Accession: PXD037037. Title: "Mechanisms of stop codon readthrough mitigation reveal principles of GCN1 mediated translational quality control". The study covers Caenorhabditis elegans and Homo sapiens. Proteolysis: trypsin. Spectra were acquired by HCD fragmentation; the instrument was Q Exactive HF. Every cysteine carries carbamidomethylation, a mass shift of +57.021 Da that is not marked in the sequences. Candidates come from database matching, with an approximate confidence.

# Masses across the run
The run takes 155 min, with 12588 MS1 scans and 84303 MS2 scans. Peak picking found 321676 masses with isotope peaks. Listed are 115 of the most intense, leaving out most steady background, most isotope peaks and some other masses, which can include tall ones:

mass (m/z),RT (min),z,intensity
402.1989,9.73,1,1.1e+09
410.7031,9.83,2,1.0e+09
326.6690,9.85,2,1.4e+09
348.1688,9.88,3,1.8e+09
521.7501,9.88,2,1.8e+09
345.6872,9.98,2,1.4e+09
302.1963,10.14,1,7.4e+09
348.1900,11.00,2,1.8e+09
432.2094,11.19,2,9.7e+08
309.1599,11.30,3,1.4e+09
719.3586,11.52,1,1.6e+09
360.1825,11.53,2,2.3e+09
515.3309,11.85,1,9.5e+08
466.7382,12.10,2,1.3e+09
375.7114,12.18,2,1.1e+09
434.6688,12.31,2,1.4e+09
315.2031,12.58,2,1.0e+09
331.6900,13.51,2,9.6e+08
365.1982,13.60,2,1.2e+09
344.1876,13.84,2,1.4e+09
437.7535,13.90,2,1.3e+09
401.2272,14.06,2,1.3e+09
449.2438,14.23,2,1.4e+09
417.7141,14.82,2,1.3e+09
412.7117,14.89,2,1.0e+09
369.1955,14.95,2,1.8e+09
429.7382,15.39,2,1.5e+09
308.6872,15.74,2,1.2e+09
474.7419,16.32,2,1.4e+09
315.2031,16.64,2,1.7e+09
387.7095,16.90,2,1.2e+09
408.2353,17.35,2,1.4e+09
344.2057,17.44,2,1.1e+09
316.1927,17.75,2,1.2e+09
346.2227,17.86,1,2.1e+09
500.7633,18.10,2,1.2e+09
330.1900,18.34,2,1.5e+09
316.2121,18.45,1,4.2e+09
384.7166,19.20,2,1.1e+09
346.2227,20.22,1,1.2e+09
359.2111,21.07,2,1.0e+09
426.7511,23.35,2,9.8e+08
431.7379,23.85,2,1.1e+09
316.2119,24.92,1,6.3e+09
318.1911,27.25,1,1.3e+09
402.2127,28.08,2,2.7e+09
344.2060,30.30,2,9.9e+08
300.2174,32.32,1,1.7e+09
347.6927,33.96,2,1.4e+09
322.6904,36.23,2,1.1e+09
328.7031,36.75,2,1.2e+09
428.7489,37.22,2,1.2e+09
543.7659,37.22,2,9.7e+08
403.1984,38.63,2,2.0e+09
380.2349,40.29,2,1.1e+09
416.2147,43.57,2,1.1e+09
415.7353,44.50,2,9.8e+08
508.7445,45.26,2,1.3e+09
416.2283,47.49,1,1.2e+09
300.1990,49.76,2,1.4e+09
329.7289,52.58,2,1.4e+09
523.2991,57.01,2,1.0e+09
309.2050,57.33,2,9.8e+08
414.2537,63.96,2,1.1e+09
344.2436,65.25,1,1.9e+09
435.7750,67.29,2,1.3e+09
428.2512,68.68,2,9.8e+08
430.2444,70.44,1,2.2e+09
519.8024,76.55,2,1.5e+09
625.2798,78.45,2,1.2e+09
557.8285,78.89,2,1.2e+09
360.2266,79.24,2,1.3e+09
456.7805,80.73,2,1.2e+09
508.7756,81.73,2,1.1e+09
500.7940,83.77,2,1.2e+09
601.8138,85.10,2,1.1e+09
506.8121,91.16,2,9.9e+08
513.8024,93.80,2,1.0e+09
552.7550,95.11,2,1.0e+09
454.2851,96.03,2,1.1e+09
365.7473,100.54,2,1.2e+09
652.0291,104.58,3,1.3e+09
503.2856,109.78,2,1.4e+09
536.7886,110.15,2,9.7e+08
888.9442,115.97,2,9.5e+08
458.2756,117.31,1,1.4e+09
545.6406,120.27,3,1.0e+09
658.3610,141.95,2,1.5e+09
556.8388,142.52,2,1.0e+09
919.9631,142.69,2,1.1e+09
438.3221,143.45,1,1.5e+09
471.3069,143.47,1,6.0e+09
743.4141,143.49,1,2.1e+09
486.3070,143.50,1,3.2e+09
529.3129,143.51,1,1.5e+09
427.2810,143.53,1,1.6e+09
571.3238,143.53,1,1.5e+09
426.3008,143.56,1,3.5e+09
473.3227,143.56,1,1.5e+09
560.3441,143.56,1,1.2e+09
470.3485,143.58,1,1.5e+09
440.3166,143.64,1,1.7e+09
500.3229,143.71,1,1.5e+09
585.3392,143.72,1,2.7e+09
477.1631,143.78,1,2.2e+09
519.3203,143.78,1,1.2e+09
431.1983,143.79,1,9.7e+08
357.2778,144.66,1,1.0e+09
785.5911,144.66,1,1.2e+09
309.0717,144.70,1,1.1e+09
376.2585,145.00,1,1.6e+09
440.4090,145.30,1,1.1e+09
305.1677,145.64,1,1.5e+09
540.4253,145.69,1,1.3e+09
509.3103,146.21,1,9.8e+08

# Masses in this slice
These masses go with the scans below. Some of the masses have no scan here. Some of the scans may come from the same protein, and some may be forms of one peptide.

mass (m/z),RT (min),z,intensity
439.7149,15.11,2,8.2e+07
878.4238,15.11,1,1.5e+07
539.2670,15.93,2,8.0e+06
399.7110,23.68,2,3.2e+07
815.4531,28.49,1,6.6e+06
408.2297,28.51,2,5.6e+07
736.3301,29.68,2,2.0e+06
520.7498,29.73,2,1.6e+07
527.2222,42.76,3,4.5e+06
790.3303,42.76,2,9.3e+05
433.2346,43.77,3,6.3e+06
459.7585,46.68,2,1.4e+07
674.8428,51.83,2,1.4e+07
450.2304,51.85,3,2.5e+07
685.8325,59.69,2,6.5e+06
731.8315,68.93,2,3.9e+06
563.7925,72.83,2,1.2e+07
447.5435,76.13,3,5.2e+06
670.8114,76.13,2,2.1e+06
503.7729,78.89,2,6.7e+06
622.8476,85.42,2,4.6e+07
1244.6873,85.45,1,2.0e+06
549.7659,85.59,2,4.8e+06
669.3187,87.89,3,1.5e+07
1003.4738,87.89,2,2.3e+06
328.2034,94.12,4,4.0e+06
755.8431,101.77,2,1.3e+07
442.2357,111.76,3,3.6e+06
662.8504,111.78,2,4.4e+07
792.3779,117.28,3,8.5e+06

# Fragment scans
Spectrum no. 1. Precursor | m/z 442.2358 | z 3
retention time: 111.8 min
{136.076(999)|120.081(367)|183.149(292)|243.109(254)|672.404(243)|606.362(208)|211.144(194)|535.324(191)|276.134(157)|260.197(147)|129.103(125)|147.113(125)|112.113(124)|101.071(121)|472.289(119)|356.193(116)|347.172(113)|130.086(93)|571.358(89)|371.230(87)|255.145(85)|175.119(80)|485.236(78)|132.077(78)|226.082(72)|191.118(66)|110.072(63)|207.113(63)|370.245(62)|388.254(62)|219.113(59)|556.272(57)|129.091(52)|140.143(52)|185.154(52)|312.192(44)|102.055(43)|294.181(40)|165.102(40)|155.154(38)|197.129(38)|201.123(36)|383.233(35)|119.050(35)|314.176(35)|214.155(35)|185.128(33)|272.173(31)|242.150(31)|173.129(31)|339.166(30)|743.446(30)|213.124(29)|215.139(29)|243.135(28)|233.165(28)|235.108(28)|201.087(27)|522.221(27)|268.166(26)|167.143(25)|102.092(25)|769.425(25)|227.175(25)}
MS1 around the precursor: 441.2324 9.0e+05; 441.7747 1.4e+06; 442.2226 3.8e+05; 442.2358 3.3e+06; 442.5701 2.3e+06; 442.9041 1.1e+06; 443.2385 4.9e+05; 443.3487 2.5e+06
Matches:
1. NQLEAYAFQIK (0.99)
Assigned peaks: 136.076 immonium Y, 120.081 immonium F, 243.109 b2, 606.362 y5, 535.324 y4, 276.134 int FQ, 260.197 y2, 129.103 y1-H2O, 147.113 y1, 101.071 immonium Q, 356.193 b3, 347.172 int AFQ, 130.086 y1-NH3, 371.230 y3-NH3, 485.236 b4, 226.082 b2-NH3, 191.118 int AF-CO, 207.113 int AY-CO, 370.245 y3-H2O, 388.254 y3, 219.113 int AF, 556.272 b5, 102.055 immonium E, 214.155 int QL-CO, 242.150 int QL, 339.166 b3-NH3, 215.139 int LE-CO, 243.135 int LE, 235.108 int AY, 201.087 int EA, 268.166 y4²⁺, 769.425 y6

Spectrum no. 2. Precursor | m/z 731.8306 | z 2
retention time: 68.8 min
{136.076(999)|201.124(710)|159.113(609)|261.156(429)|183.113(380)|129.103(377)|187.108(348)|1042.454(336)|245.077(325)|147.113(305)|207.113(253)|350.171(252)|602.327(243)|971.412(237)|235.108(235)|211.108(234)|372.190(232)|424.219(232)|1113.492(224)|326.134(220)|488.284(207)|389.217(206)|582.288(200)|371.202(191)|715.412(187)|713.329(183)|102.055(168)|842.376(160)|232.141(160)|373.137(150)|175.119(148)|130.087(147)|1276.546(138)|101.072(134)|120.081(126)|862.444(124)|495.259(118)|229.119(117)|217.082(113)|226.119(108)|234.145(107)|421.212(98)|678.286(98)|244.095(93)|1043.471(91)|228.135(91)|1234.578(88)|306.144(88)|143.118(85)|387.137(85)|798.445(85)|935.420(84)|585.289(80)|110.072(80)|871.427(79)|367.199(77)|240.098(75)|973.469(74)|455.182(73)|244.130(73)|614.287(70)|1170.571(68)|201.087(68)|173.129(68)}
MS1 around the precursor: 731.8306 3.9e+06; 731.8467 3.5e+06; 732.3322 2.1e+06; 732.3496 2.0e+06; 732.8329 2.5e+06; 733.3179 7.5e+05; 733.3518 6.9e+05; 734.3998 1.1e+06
Matches:
1. SVYAAEEMSAGGYK (0.99)
Assigned peaks: 136.076 immonium Y, 159.113 a2, 129.103 y1-H2O, 187.108 b2, 1042.454 y10, 147.113 y1, 350.171 b3, 971.412 y9, 424.219 y4, 1113.492 y11, 582.288 y6, 713.329 y7, 102.055 immonium E, 842.376 y8, 130.087 y1-NH3, 1276.546 y12, 495.259 y5, 421.212 b4, 306.144 int YAA, 367.199 y3
Likely interfering peptide: EVDEQM(ox)LNVQNK (2+, m/z 731.85): 229.119 b2, 261.156 y2, 389.217 y3, 488.284 y4, 602.327 y5, 715.412 y6, 862.444 y7, 1234.578 y10

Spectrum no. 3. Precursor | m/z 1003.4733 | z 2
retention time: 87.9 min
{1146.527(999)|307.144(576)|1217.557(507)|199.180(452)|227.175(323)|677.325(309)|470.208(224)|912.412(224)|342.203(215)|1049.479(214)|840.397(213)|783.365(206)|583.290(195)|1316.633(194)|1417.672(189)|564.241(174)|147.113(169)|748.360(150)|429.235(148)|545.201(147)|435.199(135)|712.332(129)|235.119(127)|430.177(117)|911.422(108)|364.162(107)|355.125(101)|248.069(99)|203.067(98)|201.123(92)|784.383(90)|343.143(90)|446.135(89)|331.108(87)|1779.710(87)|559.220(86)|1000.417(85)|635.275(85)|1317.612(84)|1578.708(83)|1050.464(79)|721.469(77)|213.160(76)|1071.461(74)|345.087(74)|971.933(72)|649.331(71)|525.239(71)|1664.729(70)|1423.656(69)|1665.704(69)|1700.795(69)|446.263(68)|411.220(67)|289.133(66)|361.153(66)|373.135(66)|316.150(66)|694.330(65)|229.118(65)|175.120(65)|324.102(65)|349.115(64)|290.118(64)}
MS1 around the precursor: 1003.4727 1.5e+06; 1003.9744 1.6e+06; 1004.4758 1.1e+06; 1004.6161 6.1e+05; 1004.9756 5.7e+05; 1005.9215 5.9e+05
Matches:
1. LLDSCTVAPHEAELYCK (0.99)
Assigned peaks: 1146.527 y9, 307.144 y2, 1217.557 y10, 199.180 a2, 227.175 b2, 677.325 int PHEAEL, 470.208 y3, 912.412 y7, 342.203 b3, 1049.479 y8, 783.365 y6, 583.290 y4, 1316.633 y11, 1417.672 y12, 564.241 int PHEAE, 147.113 y1, 429.235 b4, 435.199 int APHE, 712.332 y5, 235.119 int PH, 364.162 int PHE, 248.069 int SC, 203.067 int DS, 201.123 int TV, 343.143 int CTV-H2O, 331.108 int SCT-H2O, 525.239 y8²⁺, 1664.729 y14, 1423.656 b13, 411.220 b4-H2O, 289.133 y2-H2O, 361.153 int CTV, 316.150 int LDS, 694.330 y5-H2O, 229.118 int LD, 324.102 int YC, 349.115 int SCT, 290.118 y2-NH3

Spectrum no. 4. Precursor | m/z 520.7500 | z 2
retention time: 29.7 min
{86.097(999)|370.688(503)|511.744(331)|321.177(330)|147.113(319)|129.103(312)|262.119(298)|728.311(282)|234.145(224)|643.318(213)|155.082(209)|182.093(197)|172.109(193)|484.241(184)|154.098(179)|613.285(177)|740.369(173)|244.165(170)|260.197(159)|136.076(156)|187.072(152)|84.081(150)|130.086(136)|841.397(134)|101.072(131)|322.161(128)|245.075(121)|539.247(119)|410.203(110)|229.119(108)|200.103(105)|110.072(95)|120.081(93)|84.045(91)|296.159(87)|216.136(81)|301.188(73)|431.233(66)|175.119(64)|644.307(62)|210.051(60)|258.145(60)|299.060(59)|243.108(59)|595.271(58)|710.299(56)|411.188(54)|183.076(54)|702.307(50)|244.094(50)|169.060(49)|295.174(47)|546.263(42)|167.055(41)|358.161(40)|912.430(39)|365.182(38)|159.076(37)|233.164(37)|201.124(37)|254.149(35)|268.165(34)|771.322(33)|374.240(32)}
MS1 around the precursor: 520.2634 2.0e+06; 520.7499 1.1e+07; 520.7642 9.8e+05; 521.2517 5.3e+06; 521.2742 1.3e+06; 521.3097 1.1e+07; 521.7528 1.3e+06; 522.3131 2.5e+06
Matches:
1. QALDEYSSK (0.99)
Assigned peaks: 86.097 immonium L/I, 511.744 prec-H2O²⁺, 321.177 y3, 147.113 y1, 129.103 y1-H2O, 728.311 y6, 234.145 y2, 182.093 b2-H2O, 172.109 a2, 484.241 y4, 613.285 y5, 136.076 immonium Y, 84.081 immonium K-NH3, 130.086 y1-NH3, 841.397 y7, 101.072 a1, 245.075 int DE, 539.247 b5-H2O, 410.203 b4-H2O, 229.119 int LD, 200.103 b2, 84.045 immonium E-H2O, 296.159 b3-NH3, 216.136 y2-H2O, 595.271 y5-H2O, 710.299 y6-H2O, 411.188 b4-NH3, 183.076 b2-NH3, 702.307 b6-H2O, 295.174 b3-H2O, 358.161 int LDE, 912.430 y8, 201.124 int LD-CO

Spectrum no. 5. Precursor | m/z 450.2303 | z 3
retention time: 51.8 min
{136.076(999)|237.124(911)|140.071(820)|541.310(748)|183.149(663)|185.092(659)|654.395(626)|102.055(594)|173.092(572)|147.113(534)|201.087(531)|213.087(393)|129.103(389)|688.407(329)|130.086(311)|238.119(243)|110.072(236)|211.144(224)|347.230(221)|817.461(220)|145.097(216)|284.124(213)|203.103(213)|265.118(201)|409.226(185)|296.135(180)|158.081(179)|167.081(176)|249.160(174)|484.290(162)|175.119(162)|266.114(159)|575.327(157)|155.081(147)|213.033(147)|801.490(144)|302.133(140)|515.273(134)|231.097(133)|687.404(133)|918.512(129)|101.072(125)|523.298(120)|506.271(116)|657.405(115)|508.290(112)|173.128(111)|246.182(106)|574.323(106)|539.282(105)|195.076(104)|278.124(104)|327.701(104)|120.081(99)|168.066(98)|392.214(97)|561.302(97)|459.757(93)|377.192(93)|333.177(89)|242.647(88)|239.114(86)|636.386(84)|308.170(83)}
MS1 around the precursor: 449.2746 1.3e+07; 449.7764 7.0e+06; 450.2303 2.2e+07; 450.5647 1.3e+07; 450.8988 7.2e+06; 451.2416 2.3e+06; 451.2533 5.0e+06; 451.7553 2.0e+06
Matches:
1. ETAETYLGHTVK (0.99)
Assigned peaks: 136.076 immonium Y, 237.124 int TY-CO, 541.310 y5, 654.395 y6, 102.055 a1, 173.092 int TA, 147.113 y1, 201.087 int AE, 213.087 b2-H2O, 129.103 y1-H2O, 130.086 y1-NH3, 110.072 immonium H, 347.230 y3, 817.461 y7, 145.097 int TA-CO, 284.124 b3-H2O, 203.103 a2, 265.118 int TY, 409.226 y7²⁺, 296.135 int GHT, 484.290 y4, 155.081 int TA-H2O, 302.133 b3, 515.273 y9-H2O²⁺, 231.097 b2, 918.512 y8, 523.298 y5-H2O, 246.182 y2, 278.124 int GHT-H2O, 327.701 y6²⁺, 459.757 y8²⁺, 242.647 y4²⁺, 239.114 int HT, 636.386 y6-H2O, 308.170 int LGH

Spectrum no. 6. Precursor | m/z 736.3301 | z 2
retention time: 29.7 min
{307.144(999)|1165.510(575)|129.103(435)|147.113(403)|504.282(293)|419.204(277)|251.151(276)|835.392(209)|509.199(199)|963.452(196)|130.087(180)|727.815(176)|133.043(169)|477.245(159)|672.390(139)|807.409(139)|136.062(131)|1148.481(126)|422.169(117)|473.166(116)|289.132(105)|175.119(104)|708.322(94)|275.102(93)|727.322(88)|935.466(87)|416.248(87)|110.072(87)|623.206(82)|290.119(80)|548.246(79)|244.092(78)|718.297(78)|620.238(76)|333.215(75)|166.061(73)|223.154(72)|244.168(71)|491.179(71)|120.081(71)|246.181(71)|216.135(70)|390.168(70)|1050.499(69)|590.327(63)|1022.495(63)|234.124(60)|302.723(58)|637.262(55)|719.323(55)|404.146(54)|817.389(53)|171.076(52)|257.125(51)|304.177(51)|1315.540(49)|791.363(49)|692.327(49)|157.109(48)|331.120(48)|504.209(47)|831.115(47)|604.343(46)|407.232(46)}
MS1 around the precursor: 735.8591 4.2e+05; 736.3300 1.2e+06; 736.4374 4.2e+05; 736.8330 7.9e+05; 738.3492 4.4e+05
Matches:
1. RFDESTVQSDCK (0.99)
Assigned peaks: 307.144 y2, 1165.510 b10, 129.103 y1-H2O, 147.113 y1, 419.204 b3, 835.392 b7, 509.199 y4, 963.452 b8, 130.087 y1-NH3, 727.815 prec-NH3²⁺, 133.043 immonium C(cam), 1148.481 b10-NH3, 422.169 y3, 289.132 y2-H2O, 727.322 prec-H2O²⁺, 290.119 y2-NH3, 548.246 b4, 620.238 y5-NH3, 120.081 immonium F, 637.262 y5, 817.389 b7-H2O, 304.177 b2, 1315.540 y11

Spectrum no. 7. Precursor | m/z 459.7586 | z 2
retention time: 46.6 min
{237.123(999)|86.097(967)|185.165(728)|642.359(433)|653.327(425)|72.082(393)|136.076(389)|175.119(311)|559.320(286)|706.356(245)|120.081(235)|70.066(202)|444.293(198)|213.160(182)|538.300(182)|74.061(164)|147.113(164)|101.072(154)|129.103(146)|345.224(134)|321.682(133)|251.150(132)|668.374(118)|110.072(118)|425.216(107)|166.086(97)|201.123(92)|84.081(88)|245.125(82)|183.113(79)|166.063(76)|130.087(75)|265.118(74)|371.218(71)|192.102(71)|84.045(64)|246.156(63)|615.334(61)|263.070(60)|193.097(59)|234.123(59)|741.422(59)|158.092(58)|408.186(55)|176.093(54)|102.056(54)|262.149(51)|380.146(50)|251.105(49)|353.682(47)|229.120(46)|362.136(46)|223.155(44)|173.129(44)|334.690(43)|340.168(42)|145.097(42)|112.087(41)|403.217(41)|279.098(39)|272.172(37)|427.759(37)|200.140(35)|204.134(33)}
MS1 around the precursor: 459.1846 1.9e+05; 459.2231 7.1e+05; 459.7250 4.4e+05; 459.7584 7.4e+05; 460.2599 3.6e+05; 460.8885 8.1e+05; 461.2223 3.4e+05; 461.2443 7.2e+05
Matches:
1. LVM(ox)DVVAR (0.99)
Assigned peaks: 86.097 immonium L/I, 185.165 a2, 642.359 y6-CH4SO, 72.082 immonium V, 175.119 y1, 559.320 y5, 706.356 y6, 444.293 y4, 213.160 b2, 345.224 y3, 321.682 y6-CH4SO²⁺, 371.218 y7-CH4SO²⁺, 246.156 y2, 741.422 y7-CH4SO, 158.092 y1-NH3, 353.682 y6²⁺, 362.136 int VM(ox)D, 112.087 immonium R-NH3, 403.217 y7²⁺, 427.759 prec-CH4SO²⁺

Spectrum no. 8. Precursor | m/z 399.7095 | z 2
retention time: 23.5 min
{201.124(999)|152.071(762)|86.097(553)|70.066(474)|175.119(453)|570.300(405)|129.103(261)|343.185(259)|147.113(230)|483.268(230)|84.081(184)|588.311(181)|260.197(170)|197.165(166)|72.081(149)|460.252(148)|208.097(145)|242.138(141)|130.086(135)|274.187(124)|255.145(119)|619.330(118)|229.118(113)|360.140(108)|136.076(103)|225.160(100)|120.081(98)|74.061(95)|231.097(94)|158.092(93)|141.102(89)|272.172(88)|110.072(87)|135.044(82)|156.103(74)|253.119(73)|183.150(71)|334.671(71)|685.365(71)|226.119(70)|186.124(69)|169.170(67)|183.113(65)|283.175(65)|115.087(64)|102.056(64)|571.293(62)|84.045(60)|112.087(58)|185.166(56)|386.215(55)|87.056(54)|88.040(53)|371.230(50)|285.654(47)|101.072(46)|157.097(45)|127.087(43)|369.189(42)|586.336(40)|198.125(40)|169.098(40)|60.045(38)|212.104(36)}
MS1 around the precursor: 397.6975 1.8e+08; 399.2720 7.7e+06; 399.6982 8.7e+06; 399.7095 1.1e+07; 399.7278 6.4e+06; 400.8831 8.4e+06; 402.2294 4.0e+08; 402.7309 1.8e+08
Matches:
1. DISPNPR (0.80)
Assigned peaks: 201.124 a2, 86.097 immonium L/I, 70.066 immonium P, 175.119 y1, 570.300 y5, 483.268 y4, 242.138 y4²⁺, 255.145 y2-NH3, 229.118 b2, 158.092 y1-NH3, 272.172 y2, 112.087 immonium R-NH3, 386.215 y3, 87.056 immonium N, 88.040 a1, 285.654 y5²⁺, 369.189 y3-NH3, 60.045 immonium S, 212.104 int PN

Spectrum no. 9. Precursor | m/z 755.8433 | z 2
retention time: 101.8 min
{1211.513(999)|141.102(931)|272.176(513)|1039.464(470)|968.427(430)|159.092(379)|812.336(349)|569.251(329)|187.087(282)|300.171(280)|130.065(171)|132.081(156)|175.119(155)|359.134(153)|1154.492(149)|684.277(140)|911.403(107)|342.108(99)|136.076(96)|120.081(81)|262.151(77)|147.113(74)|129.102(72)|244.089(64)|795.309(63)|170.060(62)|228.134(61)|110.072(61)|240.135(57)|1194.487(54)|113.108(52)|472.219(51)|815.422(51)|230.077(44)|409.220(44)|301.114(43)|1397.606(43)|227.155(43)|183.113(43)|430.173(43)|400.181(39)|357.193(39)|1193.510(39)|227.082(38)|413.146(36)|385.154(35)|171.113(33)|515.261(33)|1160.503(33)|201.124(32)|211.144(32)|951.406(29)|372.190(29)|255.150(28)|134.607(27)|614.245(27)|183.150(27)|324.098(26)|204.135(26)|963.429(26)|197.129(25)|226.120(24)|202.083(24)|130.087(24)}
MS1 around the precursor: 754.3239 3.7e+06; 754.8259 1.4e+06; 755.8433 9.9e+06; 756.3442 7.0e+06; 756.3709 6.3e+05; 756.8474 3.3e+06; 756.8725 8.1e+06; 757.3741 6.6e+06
Matches:
1. LWGDAGVQDCFSR (0.99)
Assigned peaks: 1211.513 y11, 272.176 a2, 1039.464 y9, 968.427 y8, 159.092 immonium W, 812.336 y6, 569.251 y4, 300.171 b2, 175.119 y1, 359.134 int WGD, 1154.492 y10, 684.277 y5, 911.403 y7, 120.081 immonium F, 262.151 y2, 795.309 y6-NH3, 228.134 int VQ, 1194.487 y11-NH3, 472.219 b4, 409.220 y3, 301.114 int GDAG, 430.173 int WGDA, 400.181 int GVQD, 357.193 b3, 1193.510 y11-H2O, 951.406 y8-NH3

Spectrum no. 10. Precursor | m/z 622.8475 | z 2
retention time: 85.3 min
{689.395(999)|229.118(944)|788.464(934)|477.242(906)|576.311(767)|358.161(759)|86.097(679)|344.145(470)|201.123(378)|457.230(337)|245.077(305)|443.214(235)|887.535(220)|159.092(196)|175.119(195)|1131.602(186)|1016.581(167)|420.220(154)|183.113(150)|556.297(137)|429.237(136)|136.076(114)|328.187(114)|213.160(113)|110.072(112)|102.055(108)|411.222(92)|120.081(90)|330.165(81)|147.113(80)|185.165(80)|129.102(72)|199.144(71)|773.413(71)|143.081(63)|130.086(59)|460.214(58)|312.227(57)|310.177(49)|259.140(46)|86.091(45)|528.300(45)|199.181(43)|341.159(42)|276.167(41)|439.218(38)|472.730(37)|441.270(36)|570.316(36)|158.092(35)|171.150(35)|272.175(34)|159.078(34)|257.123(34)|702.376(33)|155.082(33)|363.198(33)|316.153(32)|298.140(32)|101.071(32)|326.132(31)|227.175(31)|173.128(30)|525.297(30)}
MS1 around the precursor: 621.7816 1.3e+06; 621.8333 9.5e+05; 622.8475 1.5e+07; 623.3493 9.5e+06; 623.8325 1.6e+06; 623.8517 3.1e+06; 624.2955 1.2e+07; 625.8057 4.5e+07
Matches:
1. IDEVVLVGGSTR (0.99)
Assigned peaks: 689.395 y7, 229.118 b2, 788.464 y8, 477.242 y5, 576.311 y6, 358.161 b3, 86.097 immonium L/I, 344.145 int DEV, 201.123 a2, 457.230 b4, 245.077 int DE, 443.214 int DEVV, 887.535 y9, 175.119 y1, 1131.602 y11, 1016.581 y10, 420.220 y4, 556.297 b5, 429.237 a4, 328.187 int EVV, 213.160 int VL, 102.055 immonium E, 330.165 a3, 185.165 int VL-CO, 199.144 int VV, 460.214 y5-NH3, 312.227 int VVL, 310.177 int EVV-H2O, 259.140 y2-NH3, 528.300 a5, 276.167 y2, 439.218 b4-H2O, 441.270 int EVVL, 158.092 y1-NH3, 171.150 int VV-CO, 363.198 y3

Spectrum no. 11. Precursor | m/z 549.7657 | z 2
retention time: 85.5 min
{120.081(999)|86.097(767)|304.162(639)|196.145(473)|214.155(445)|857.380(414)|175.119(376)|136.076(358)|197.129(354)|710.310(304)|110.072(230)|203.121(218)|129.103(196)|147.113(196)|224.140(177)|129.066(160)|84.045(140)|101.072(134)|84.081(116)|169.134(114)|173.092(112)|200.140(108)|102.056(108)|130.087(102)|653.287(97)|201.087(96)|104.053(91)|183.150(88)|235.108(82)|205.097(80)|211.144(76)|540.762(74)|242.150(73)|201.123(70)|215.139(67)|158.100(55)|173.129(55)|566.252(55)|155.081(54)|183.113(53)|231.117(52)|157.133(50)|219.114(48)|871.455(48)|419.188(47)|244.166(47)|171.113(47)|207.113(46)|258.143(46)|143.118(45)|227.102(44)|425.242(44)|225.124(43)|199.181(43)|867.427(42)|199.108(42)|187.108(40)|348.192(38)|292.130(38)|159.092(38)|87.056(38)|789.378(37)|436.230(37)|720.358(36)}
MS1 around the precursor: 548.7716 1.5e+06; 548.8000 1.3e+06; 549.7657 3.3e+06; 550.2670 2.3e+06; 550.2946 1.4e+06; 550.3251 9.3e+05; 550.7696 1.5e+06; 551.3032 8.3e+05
Matches:
1. QIFGSFDER (0.99)
Assigned peaks: 120.081 immonium F, 86.097 immonium L/I, 304.162 y2, 214.155 a2, 857.380 y7, 175.119 y1, 710.310 y6, 224.140 b2-H2O, 84.045 immonium E-H2O, 101.072 a1, 102.056 immonium E, 653.287 y5, 235.108 int SF, 205.097 int FG, 540.762 prec-H2O²⁺, 242.150 b2, 566.252 y4, 419.188 y3, 207.113 int SF-CO, 225.124 b2-NH3, 292.130 int FGS

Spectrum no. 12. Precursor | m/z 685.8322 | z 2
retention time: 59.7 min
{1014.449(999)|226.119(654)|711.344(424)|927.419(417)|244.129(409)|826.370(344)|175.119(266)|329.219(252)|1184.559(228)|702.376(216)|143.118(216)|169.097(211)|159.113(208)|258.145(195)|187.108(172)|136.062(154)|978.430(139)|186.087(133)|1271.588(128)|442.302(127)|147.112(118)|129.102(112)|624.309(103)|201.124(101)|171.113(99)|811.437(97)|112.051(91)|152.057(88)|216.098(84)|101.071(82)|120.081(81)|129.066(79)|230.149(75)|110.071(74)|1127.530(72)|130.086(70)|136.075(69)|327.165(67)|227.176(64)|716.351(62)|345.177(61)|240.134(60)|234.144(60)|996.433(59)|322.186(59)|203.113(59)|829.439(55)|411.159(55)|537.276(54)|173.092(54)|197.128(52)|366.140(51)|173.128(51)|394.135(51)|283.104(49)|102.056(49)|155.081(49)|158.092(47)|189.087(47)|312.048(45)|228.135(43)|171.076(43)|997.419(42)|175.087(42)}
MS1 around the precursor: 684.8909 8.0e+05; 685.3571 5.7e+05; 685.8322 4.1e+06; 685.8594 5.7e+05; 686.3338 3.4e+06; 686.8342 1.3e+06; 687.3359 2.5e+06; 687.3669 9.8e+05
Matches:
1. VSGLSTDSSNTFR (0.99)
Assigned peaks: 1014.449 y9, 226.119 b3-H2O, 711.344 y6, 927.419 y8, 244.129 b3, 826.370 y7, 175.119 y1, 1184.559 y11, 143.118 int GL-CO, 169.097 b2-H2O, 159.113 a2, 258.145 int SGL, 187.108 b2, 1271.588 y12, 624.309 y5, 201.124 int LS, 171.113 int GL, 216.098 int NT, 120.081 immonium F, 1127.530 y10, 345.177 int SGLS, 240.134 int SGL-H2O, 996.433 y9-H2O, 322.186 y2, 537.276 y4, 173.128 int LS-CO, 158.092 y1-NH3, 189.087 int ST, 171.076 int ST-H2O, 997.419 y9-NH3

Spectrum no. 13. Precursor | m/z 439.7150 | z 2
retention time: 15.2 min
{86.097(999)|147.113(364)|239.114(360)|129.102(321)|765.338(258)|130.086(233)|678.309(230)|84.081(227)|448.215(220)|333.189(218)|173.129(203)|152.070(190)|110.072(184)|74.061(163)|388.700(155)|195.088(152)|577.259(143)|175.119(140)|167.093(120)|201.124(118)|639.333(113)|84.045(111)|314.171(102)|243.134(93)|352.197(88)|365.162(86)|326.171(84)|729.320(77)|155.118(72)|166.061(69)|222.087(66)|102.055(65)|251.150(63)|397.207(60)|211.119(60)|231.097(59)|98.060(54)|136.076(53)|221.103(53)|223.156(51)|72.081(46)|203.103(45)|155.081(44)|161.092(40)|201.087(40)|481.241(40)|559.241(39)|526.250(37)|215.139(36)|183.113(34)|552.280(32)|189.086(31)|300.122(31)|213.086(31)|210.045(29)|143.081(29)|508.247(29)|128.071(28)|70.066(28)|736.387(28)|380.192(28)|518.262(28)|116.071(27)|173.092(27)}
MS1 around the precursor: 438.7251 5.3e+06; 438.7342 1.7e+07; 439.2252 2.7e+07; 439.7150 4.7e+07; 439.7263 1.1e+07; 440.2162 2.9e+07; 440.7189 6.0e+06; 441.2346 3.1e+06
Matches:
1. LSTEDASR (0.99)
Assigned peaks: 86.097 immonium L/I, 765.338 y7, 678.309 y6, 448.215 y4, 333.189 y3, 173.129 a2, 74.061 immonium T, 577.259 y5, 175.119 y1, 201.124 b2, 84.045 immonium E-H2O, 102.055 immonium E, 183.113 b2-H2O

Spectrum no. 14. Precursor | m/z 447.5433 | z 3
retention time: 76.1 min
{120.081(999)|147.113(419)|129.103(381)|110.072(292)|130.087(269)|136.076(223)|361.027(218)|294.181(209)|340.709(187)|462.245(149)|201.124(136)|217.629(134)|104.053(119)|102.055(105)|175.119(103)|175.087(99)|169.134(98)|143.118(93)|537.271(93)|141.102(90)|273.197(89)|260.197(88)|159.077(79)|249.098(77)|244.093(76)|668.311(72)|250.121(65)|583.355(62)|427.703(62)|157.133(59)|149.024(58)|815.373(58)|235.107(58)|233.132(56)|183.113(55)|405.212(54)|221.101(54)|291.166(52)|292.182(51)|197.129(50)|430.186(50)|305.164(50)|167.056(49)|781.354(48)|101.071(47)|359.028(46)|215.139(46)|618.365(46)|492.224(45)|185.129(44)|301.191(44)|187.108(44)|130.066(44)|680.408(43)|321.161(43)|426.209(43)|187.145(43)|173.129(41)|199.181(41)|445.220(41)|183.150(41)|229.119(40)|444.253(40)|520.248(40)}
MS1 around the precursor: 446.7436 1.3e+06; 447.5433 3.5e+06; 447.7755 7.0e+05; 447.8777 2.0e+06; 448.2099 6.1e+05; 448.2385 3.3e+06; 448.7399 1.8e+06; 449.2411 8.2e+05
Matches:
1. M(ox)LQHFMNEFK (0.95)
Assigned peaks: 120.081 immonium F, 147.113 y1, 129.103 y1-H2O, 110.072 immonium H, 130.087 y1-NH3, 294.181 y2, 462.245 b4-CH4SO, 104.053 immonium M, 102.055 immonium E, 537.271 y4, 668.311 y5, 815.373 y6, 233.132 a2, 405.212 y3-H2O, 197.129 b2-CH4SO, 101.071 immonium Q, 426.209 prec-CH4SO³⁺, 520.248 y4-NH3

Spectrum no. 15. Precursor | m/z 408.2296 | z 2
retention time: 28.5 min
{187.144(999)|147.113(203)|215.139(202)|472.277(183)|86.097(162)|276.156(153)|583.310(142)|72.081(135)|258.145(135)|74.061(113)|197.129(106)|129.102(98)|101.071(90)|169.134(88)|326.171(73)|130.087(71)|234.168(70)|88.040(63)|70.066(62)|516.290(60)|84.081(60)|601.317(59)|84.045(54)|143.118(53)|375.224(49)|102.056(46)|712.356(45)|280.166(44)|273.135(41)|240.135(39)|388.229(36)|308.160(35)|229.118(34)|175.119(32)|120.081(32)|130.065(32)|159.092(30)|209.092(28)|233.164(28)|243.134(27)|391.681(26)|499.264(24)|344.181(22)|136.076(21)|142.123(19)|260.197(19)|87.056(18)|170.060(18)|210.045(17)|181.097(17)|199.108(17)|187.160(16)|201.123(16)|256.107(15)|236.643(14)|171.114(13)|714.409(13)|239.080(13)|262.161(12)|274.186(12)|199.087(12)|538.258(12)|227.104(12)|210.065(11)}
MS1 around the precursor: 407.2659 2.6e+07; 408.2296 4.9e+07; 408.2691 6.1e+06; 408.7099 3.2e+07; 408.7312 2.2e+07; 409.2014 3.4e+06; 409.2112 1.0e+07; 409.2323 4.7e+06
Matches:
1. TLEPVEK (0.99)
Assigned peaks: 187.144 a2, 147.113 y1, 215.139 b2, 472.277 y4, 86.097 immonium L/I, 276.156 y2, 583.310 y5-H2O, 72.081 immonium V, 258.145 y2-H2O, 74.061 a1, 197.129 b2-H2O, 129.102 y1-H2O, 326.171 b3-H2O, 130.087 y1-NH3, 70.066 immonium P, 84.081 immonium K-NH3, 601.317 y5, 84.045 immonium E-H2O, 375.224 y3, 102.056 immonium E, 229.118 int VE, 209.092 int EP-H2O, 243.134 int LE, 344.181 b3, 199.108 int EP-CO, 201.123 int VE-CO, 236.643 y4²⁺, 714.409 y6, 227.104 int EP

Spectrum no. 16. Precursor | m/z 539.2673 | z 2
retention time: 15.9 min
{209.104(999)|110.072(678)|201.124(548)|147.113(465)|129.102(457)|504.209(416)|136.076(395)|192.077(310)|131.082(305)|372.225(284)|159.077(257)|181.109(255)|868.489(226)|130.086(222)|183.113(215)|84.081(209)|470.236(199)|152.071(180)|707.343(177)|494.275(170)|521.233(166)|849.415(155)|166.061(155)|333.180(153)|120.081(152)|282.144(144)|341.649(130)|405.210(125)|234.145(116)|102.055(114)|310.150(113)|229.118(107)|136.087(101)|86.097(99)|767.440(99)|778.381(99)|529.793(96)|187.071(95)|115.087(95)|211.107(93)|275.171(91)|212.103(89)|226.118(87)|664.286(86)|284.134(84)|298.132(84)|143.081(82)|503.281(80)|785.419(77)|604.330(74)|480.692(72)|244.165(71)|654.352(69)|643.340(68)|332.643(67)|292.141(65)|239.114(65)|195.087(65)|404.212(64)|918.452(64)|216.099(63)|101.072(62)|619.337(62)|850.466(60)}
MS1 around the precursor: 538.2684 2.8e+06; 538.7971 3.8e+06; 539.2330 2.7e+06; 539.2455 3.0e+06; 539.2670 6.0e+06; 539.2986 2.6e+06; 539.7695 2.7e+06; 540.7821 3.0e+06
Matches:
1. EVAASM(ox)TPQK (0.99)
Assigned peaks: 201.124 a2, 147.113 y1, 129.102 y1-H2O, 372.225 y3, 130.086 y1-NH3, 84.081 immonium K-NH3, 707.343 y6, 849.415 y8, 282.144 b3-H2O, 102.055 a1, 229.118 b2, 778.381 y7, 211.107 b2-H2O, 275.171 y2, 785.419 y8-CH4SO, 643.340 y6-CH4SO, 101.072 immonium Q

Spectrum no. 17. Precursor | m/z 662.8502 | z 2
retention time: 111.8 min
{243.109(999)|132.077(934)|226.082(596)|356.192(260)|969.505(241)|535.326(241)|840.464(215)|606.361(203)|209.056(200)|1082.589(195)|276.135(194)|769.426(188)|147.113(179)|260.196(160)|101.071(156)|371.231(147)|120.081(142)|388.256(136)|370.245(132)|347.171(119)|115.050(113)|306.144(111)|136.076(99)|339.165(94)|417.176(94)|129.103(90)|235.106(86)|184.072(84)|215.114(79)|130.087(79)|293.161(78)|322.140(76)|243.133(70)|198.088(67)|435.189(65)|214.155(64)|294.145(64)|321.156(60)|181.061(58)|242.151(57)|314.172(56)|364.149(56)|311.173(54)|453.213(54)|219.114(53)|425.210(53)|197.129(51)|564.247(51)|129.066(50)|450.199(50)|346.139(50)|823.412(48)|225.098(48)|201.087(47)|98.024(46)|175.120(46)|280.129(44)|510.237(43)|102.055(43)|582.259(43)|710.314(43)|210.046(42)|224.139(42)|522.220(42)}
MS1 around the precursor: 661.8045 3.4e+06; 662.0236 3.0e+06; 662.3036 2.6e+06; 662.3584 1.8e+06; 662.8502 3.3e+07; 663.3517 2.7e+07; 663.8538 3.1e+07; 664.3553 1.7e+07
Same neutral mass as scan 1, at another charge and at about the same time. Shared peaks include that scan's b2, b3, y1, y2, y3, y4, y5 and y6.
Matches:
1. NQLEAYAFQIK (0.99)
Assigned peaks: 243.109 b2, 226.082 b2-NH3, 356.192 b3, 969.505 y8, 535.326 y4, 840.464 y7, 606.361 y5, 1082.589 y9, 276.135 int FQ, 769.426 y6, 147.113 y1, 260.196 y2, 101.071 immonium Q, 371.231 y3-NH3, 120.081 immonium F, 388.256 y3, 370.245 y3-H2O, 347.171 int AFQ, 306.144 int AYA, 136.076 immonium Y, 339.165 b3-NH3, 129.103 y1-H2O, 235.106 int AY, 215.114 a2, 130.087 y1-NH3, 243.133 int LE, 435.189 int EAYA, 214.155 int QL-CO, 242.151 int QL, 314.172 int LEA, 364.149 int EAY, 453.213 int AYAF, 219.114 int AF, 346.139 int EAY-H2O, 225.098 b2-H2O, 201.087 int EA, 510.237 int YAFQ, 102.055 immonium E

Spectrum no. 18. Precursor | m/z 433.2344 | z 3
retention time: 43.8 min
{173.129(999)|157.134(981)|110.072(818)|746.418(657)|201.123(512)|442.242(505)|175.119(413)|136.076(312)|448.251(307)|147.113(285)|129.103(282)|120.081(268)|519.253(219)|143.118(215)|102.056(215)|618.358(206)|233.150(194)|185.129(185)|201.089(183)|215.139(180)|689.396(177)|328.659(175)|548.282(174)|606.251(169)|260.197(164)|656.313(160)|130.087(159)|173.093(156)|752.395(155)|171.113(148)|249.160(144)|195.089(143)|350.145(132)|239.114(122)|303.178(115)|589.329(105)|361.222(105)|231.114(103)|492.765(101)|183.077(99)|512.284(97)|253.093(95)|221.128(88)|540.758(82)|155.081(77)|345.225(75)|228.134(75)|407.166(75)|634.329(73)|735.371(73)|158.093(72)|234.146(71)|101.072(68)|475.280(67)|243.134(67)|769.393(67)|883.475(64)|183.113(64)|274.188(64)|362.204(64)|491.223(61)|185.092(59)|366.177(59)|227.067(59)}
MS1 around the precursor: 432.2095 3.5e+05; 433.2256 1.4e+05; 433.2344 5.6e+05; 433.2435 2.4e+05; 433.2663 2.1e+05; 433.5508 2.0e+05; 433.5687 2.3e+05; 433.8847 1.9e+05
Matches:
1. ALETHGAGLSSVR (0.99)
Assigned peaks: 157.134 a2, 110.072 immonium H, 746.418 y8, 442.242 y9²⁺, 175.119 y1, 448.251 y4, 102.056 immonium E, 618.358 y6, 185.129 b2, 689.396 y7, 548.282 y11-H2O²⁺, 361.222 y3, 492.765 y10²⁺, 158.093 y1-NH3, 883.475 y9, 274.188 y2

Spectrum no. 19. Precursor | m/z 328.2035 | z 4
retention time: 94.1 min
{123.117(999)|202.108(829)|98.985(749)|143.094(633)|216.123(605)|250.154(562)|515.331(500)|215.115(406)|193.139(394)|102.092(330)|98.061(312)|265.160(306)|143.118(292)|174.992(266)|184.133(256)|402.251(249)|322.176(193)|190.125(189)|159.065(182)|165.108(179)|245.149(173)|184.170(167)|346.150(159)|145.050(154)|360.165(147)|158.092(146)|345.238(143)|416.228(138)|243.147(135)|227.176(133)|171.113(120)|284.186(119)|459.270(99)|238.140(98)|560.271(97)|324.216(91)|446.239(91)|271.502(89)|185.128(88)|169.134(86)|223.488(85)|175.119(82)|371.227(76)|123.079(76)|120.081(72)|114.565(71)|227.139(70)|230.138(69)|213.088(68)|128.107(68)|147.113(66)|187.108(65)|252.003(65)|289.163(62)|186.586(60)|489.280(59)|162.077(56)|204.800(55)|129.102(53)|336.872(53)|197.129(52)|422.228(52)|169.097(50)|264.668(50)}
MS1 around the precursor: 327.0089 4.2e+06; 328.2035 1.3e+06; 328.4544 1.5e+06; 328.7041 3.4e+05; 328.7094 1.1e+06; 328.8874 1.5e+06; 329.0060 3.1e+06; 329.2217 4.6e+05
Matches: unidentified

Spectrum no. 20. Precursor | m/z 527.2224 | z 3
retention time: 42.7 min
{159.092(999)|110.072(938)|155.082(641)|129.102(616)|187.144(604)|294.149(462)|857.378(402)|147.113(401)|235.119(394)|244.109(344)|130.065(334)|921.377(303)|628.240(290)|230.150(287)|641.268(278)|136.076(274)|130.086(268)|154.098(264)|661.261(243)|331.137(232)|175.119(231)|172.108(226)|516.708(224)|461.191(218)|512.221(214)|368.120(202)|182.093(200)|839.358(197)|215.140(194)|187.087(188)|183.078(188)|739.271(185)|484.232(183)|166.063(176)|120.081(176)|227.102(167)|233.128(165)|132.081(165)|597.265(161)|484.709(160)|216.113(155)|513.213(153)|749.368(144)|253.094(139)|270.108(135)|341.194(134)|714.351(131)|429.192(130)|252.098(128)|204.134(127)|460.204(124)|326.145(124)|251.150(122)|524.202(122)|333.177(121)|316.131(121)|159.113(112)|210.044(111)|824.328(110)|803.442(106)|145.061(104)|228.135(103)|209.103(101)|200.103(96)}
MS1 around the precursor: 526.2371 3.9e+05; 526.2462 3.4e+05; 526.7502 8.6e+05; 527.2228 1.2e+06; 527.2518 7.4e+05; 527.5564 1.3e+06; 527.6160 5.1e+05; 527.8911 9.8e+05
Matches:
1. QASGWEPYHDDM(ox)K (0.99)
Assigned peaks: 159.092 immonium W, 110.072 immonium H, 129.102 y1-H2O, 294.149 y2, 857.378 y7-CH4SO, 147.113 y1, 244.109 int GW, 921.377 y7, 628.240 int PYHDD, 230.150 y2-CH4SO, 641.268 b6-H2O, 136.076 immonium Y, 130.086 y1-NH3, 661.261 y5, 331.137 y5²⁺, 172.108 a2, 516.708 y8-H2O²⁺, 461.191 y7²⁺, 512.221 b5-H2O, 368.120 int HDD, 182.093 b2-H2O, 183.078 b2-NH3, 227.102 int EP, 597.265 y5-CH4SO, 216.113 int GW-CO, 513.213 b5-NH3, 253.094 int HD, 270.108 b3-NH3, 429.192 y7-CH4SO²⁺, 460.204 y4-CH4SO, 326.145 b4-H2O, 524.202 y4, 316.131 int WE, 824.328 y6, 145.061 int SG, 200.103 b2

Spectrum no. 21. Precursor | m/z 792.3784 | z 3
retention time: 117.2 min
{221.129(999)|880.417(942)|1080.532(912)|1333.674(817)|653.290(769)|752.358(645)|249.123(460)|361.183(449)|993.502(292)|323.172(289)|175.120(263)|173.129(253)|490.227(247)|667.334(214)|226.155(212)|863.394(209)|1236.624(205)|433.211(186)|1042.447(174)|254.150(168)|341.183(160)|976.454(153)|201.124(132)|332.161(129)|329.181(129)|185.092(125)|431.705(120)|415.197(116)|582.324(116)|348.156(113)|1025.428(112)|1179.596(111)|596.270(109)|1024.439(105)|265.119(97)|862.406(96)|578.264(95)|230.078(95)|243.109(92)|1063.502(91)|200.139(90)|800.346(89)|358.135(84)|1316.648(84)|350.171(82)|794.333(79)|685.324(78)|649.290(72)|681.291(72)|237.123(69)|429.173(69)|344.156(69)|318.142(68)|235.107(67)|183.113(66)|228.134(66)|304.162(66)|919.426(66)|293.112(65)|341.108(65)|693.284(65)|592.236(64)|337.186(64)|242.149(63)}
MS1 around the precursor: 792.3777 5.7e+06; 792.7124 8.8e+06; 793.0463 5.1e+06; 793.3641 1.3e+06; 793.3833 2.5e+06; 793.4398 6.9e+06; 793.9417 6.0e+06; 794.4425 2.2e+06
Matches:
1. TFTTYADNQPGVSIQVYEGER (0.99)
Assigned peaks: 221.129 a2, 880.417 y7, 1080.532 y9, 1333.674 y12, 653.290 y5, 752.358 y6, 249.123 b2, 361.183 y3, 993.502 y8, 175.120 y1, 173.129 int SI-CO, 490.227 y4, 863.394 y7-NH3, 1236.624 y11, 433.211 b4-H2O, 1042.447 b9, 254.150 int PGV, 341.183 int PGVS, 201.124 int SI, 332.161 b3-H2O, 329.181 int SIQ, 431.705 y7-H2O²⁺, 582.324 int PGVSIQ, 1025.428 b9-NH3, 1179.596 y10, 596.270 b5-H2O, 1024.439 b9-H2O, 265.119 int TY, 862.406 y7-H2O, 230.078 int DN, 243.109 int NQ, 1063.502 y9-NH3, 200.139 int QV-CO, 800.346 b7, 358.135 int DNQ, 1316.648 y12-NH3, 350.171 b3, 685.324 b6, 237.123 int TY-CO, 429.173 int ADNQ, 344.156 y3-NH3, 318.142 y5-H2O²⁺, 235.107 int YA, 183.113 int SI-H2O, 228.134 int QV, 304.162 y2, 293.112 int YE, 242.149 int IQ

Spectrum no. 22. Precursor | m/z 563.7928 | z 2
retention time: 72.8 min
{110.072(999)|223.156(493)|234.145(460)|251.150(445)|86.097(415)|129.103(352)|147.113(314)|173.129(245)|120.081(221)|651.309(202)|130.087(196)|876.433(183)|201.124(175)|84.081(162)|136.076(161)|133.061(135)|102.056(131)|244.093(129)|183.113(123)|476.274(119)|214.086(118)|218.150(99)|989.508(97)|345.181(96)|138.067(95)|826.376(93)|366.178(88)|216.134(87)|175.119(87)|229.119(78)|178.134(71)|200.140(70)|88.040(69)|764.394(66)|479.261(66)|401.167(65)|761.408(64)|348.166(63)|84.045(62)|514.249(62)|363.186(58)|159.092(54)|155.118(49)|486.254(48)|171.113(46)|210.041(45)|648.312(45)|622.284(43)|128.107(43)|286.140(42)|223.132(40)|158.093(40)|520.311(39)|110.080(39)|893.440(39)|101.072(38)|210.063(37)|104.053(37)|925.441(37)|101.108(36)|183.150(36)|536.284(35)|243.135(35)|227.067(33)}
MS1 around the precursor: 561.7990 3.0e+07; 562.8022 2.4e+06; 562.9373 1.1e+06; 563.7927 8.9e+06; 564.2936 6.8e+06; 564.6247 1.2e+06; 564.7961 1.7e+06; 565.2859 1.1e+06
Matches:
1. HLDLGDLESK (0.99)
Assigned peaks: 110.072 immonium H, 223.156 a2, 234.145 y2, 251.150 b2, 86.097 immonium L/I, 129.103 y1-H2O, 147.113 y1, 651.309 b6, 130.087 y1-NH3, 876.433 y8, 201.124 int LD-CO, 84.081 immonium K-NH3, 102.056 immonium E, 476.274 y4, 989.508 y9, 345.181 y3-H2O, 366.178 b3, 216.134 y2-H2O, 229.119 int LD, 88.040 immonium D, 764.394 b7, 479.261 b4, 401.167 int DLGD, 761.408 y7, 348.166 b3-H2O, 84.045 immonium E-H2O, 363.186 y3, 486.254 y9-H2O²⁺, 171.113 int LG, 286.140 int DLG, 893.440 b8, 101.108 immonium K, 536.284 b5, 243.135 int LE

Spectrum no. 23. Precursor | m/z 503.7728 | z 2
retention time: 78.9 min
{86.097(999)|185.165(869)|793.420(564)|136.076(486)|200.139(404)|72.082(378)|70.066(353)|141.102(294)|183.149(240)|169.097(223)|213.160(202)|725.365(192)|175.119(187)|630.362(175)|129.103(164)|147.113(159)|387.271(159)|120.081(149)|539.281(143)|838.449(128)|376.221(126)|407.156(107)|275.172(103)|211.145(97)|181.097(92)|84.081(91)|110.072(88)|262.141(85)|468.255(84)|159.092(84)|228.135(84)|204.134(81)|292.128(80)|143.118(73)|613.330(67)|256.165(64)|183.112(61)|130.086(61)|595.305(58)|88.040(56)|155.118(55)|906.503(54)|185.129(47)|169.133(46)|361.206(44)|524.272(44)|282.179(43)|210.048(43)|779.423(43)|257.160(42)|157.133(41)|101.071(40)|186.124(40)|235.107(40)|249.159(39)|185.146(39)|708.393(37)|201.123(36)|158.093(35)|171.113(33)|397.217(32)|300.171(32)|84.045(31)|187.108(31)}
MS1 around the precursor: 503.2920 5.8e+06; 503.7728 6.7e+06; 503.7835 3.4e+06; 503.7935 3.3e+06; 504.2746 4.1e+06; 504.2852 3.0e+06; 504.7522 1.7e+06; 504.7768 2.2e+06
Matches:
1. APLWYTAGK (0.99)
Assigned peaks: 86.097 immonium L/I, 136.076 immonium Y, 70.066 immonium P, 141.102 a2, 169.097 b2, 725.365 y6, 129.103 y1-H2O, 147.113 y1, 539.281 y5, 838.449 y7, 376.221 y4, 275.172 y3, 84.081 immonium K-NH3, 468.255 b4, 159.092 immonium W, 204.134 y2, 130.086 y1-NH3, 282.179 b3, 257.160 y3-H2O, 186.124 y2-H2O, 187.108 y2-NH3

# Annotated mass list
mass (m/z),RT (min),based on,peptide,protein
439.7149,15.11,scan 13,LSTEDASR,Heat shock protein 70 (G5ECU5)
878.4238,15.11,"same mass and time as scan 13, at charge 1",LSTEDASR,Heat shock protein 70 (G5ECU5)
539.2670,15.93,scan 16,EVAASM(ox)TPQK,TPM domain-containing protein (Q9XXJ4)
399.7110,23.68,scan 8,DISPNPR (uncertain),"Heat shock protein 70 (G5ECU5), if the peptide is right"
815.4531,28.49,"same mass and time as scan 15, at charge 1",TLEPVEK,Heat shock protein 70 (G5ECU5) (or a close relative)
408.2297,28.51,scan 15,TLEPVEK,Heat shock protein 70 (G5ECU5) (or a close relative)
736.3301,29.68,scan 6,RFDESTVQSDCK,Heat shock protein 70 (G5ECU5)
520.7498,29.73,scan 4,QALDEYSSK,Heat shock protein 70 (G5ECU5)
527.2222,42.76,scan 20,QASGWEPYHDDM(ox)K,Ectonucleotide pyrophosphatase/phosphodiesterase family member 6 (Q22129)
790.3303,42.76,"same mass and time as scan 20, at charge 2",QASGWEPYHDDM(ox)K,Ectonucleotide pyrophosphatase/phosphodiesterase family member 6 (Q22129)
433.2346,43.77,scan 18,ALETHGAGLSSVR,Aminotransferase class I/classII large domain-containing protein (Q22768)
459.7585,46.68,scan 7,LVM(ox)DVVAR,goa-1
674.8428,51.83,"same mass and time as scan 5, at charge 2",ETAETYLGHTVK,Heat shock protein 70 (G5ECU5)
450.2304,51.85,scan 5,ETAETYLGHTVK,Heat shock protein 70 (G5ECU5)
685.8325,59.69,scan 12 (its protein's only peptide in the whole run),VSGLSTDSSNTFR,sqv-3 (rests on one peptide)
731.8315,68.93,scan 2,SVYAAEEMSAGGYK,mlp-1
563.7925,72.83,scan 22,HLDLGDLESK,Aminotransferase class I/classII large domain-containing protein (Q22768)
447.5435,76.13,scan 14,M(ox)LQHFMNEFK,Heat shock protein 70 (G5ECU5)
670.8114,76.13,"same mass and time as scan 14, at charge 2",M(ox)LQHFMNEFK,Heat shock protein 70 (G5ECU5)
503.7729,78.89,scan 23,APLWYTAGK,Ectonucleotide pyrophosphatase/phosphodiesterase family member 6 (Q22129)
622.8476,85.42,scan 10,IDEVVLVGGSTR,Heat shock protein 70 (G5ECU5)
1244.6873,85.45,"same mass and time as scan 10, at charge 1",IDEVVLVGGSTR,Heat shock protein 70 (G5ECU5)
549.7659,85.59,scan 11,QIFGSFDER,TPM domain-containing protein (Q9XXJ4)
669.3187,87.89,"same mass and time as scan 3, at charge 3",LLDSCTVAPHEAELYCK,mlp-1
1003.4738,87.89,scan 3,LLDSCTVAPHEAELYCK,mlp-1
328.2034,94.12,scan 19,unknown,-
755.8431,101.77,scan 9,LWGDAGVQDCFSR,goa-1
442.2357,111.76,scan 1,NQLEAYAFQIK,Heat shock protein 70 (G5ECU5)
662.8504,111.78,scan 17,NQLEAYAFQIK,Heat shock protein 70 (G5ECU5)
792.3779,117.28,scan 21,TFTTYADNQPGVSIQVYEGER,Heat shock protein 70 (G5ECU5)

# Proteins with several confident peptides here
- Scans 1, 4, 5, 6, 10, 13, 14, 15, 17 and 21: 9 peptides of Heat shock protein 70 (CELE_F44E5.4, G5ECU5). These scans cover residues 77-88, 129-140, 238-247, 314-320, 332-343, 428-448 and 541-568 of its 645 residues. 1 of the peptides could also come from a close relative. Scan 8 may belong here too.
- Scans 2 and 3: 2 peptides of Cysteine-rich protein 1 (mlp-1, H2KZV8). These scans cover residues 17-30 and 44-60 of its 113 residues.
- Scans 7 and 9: 2 peptides of Guanine nucleotide-binding protein G(o) subunit alpha (goa-1, P51875). These scans cover residues 106-113 and 131-143 of its 354 residues.
- Scans 11 and 16: 2 peptides of TPM domain-containing protein (CELE_Y12A6A.1, Q9XXJ4). These scans cover residues 127-135 and 169-178 of its 209 residues.
- Scans 18 and 22: 2 peptides of Aminotransferase class I/classII large domain-containing protein (CELE_T25B9.1, Q22768). These scans cover residues 76-88 and 163-172 of its 403 residues.
- Scans 20 and 23: 2 peptides of Ectonucleotide pyrophosphatase/phosphodiesterase family member 6 (CELE_T03G6.3, Q22129). These scans cover residues 120-128 and 369-381 of its 465 residues.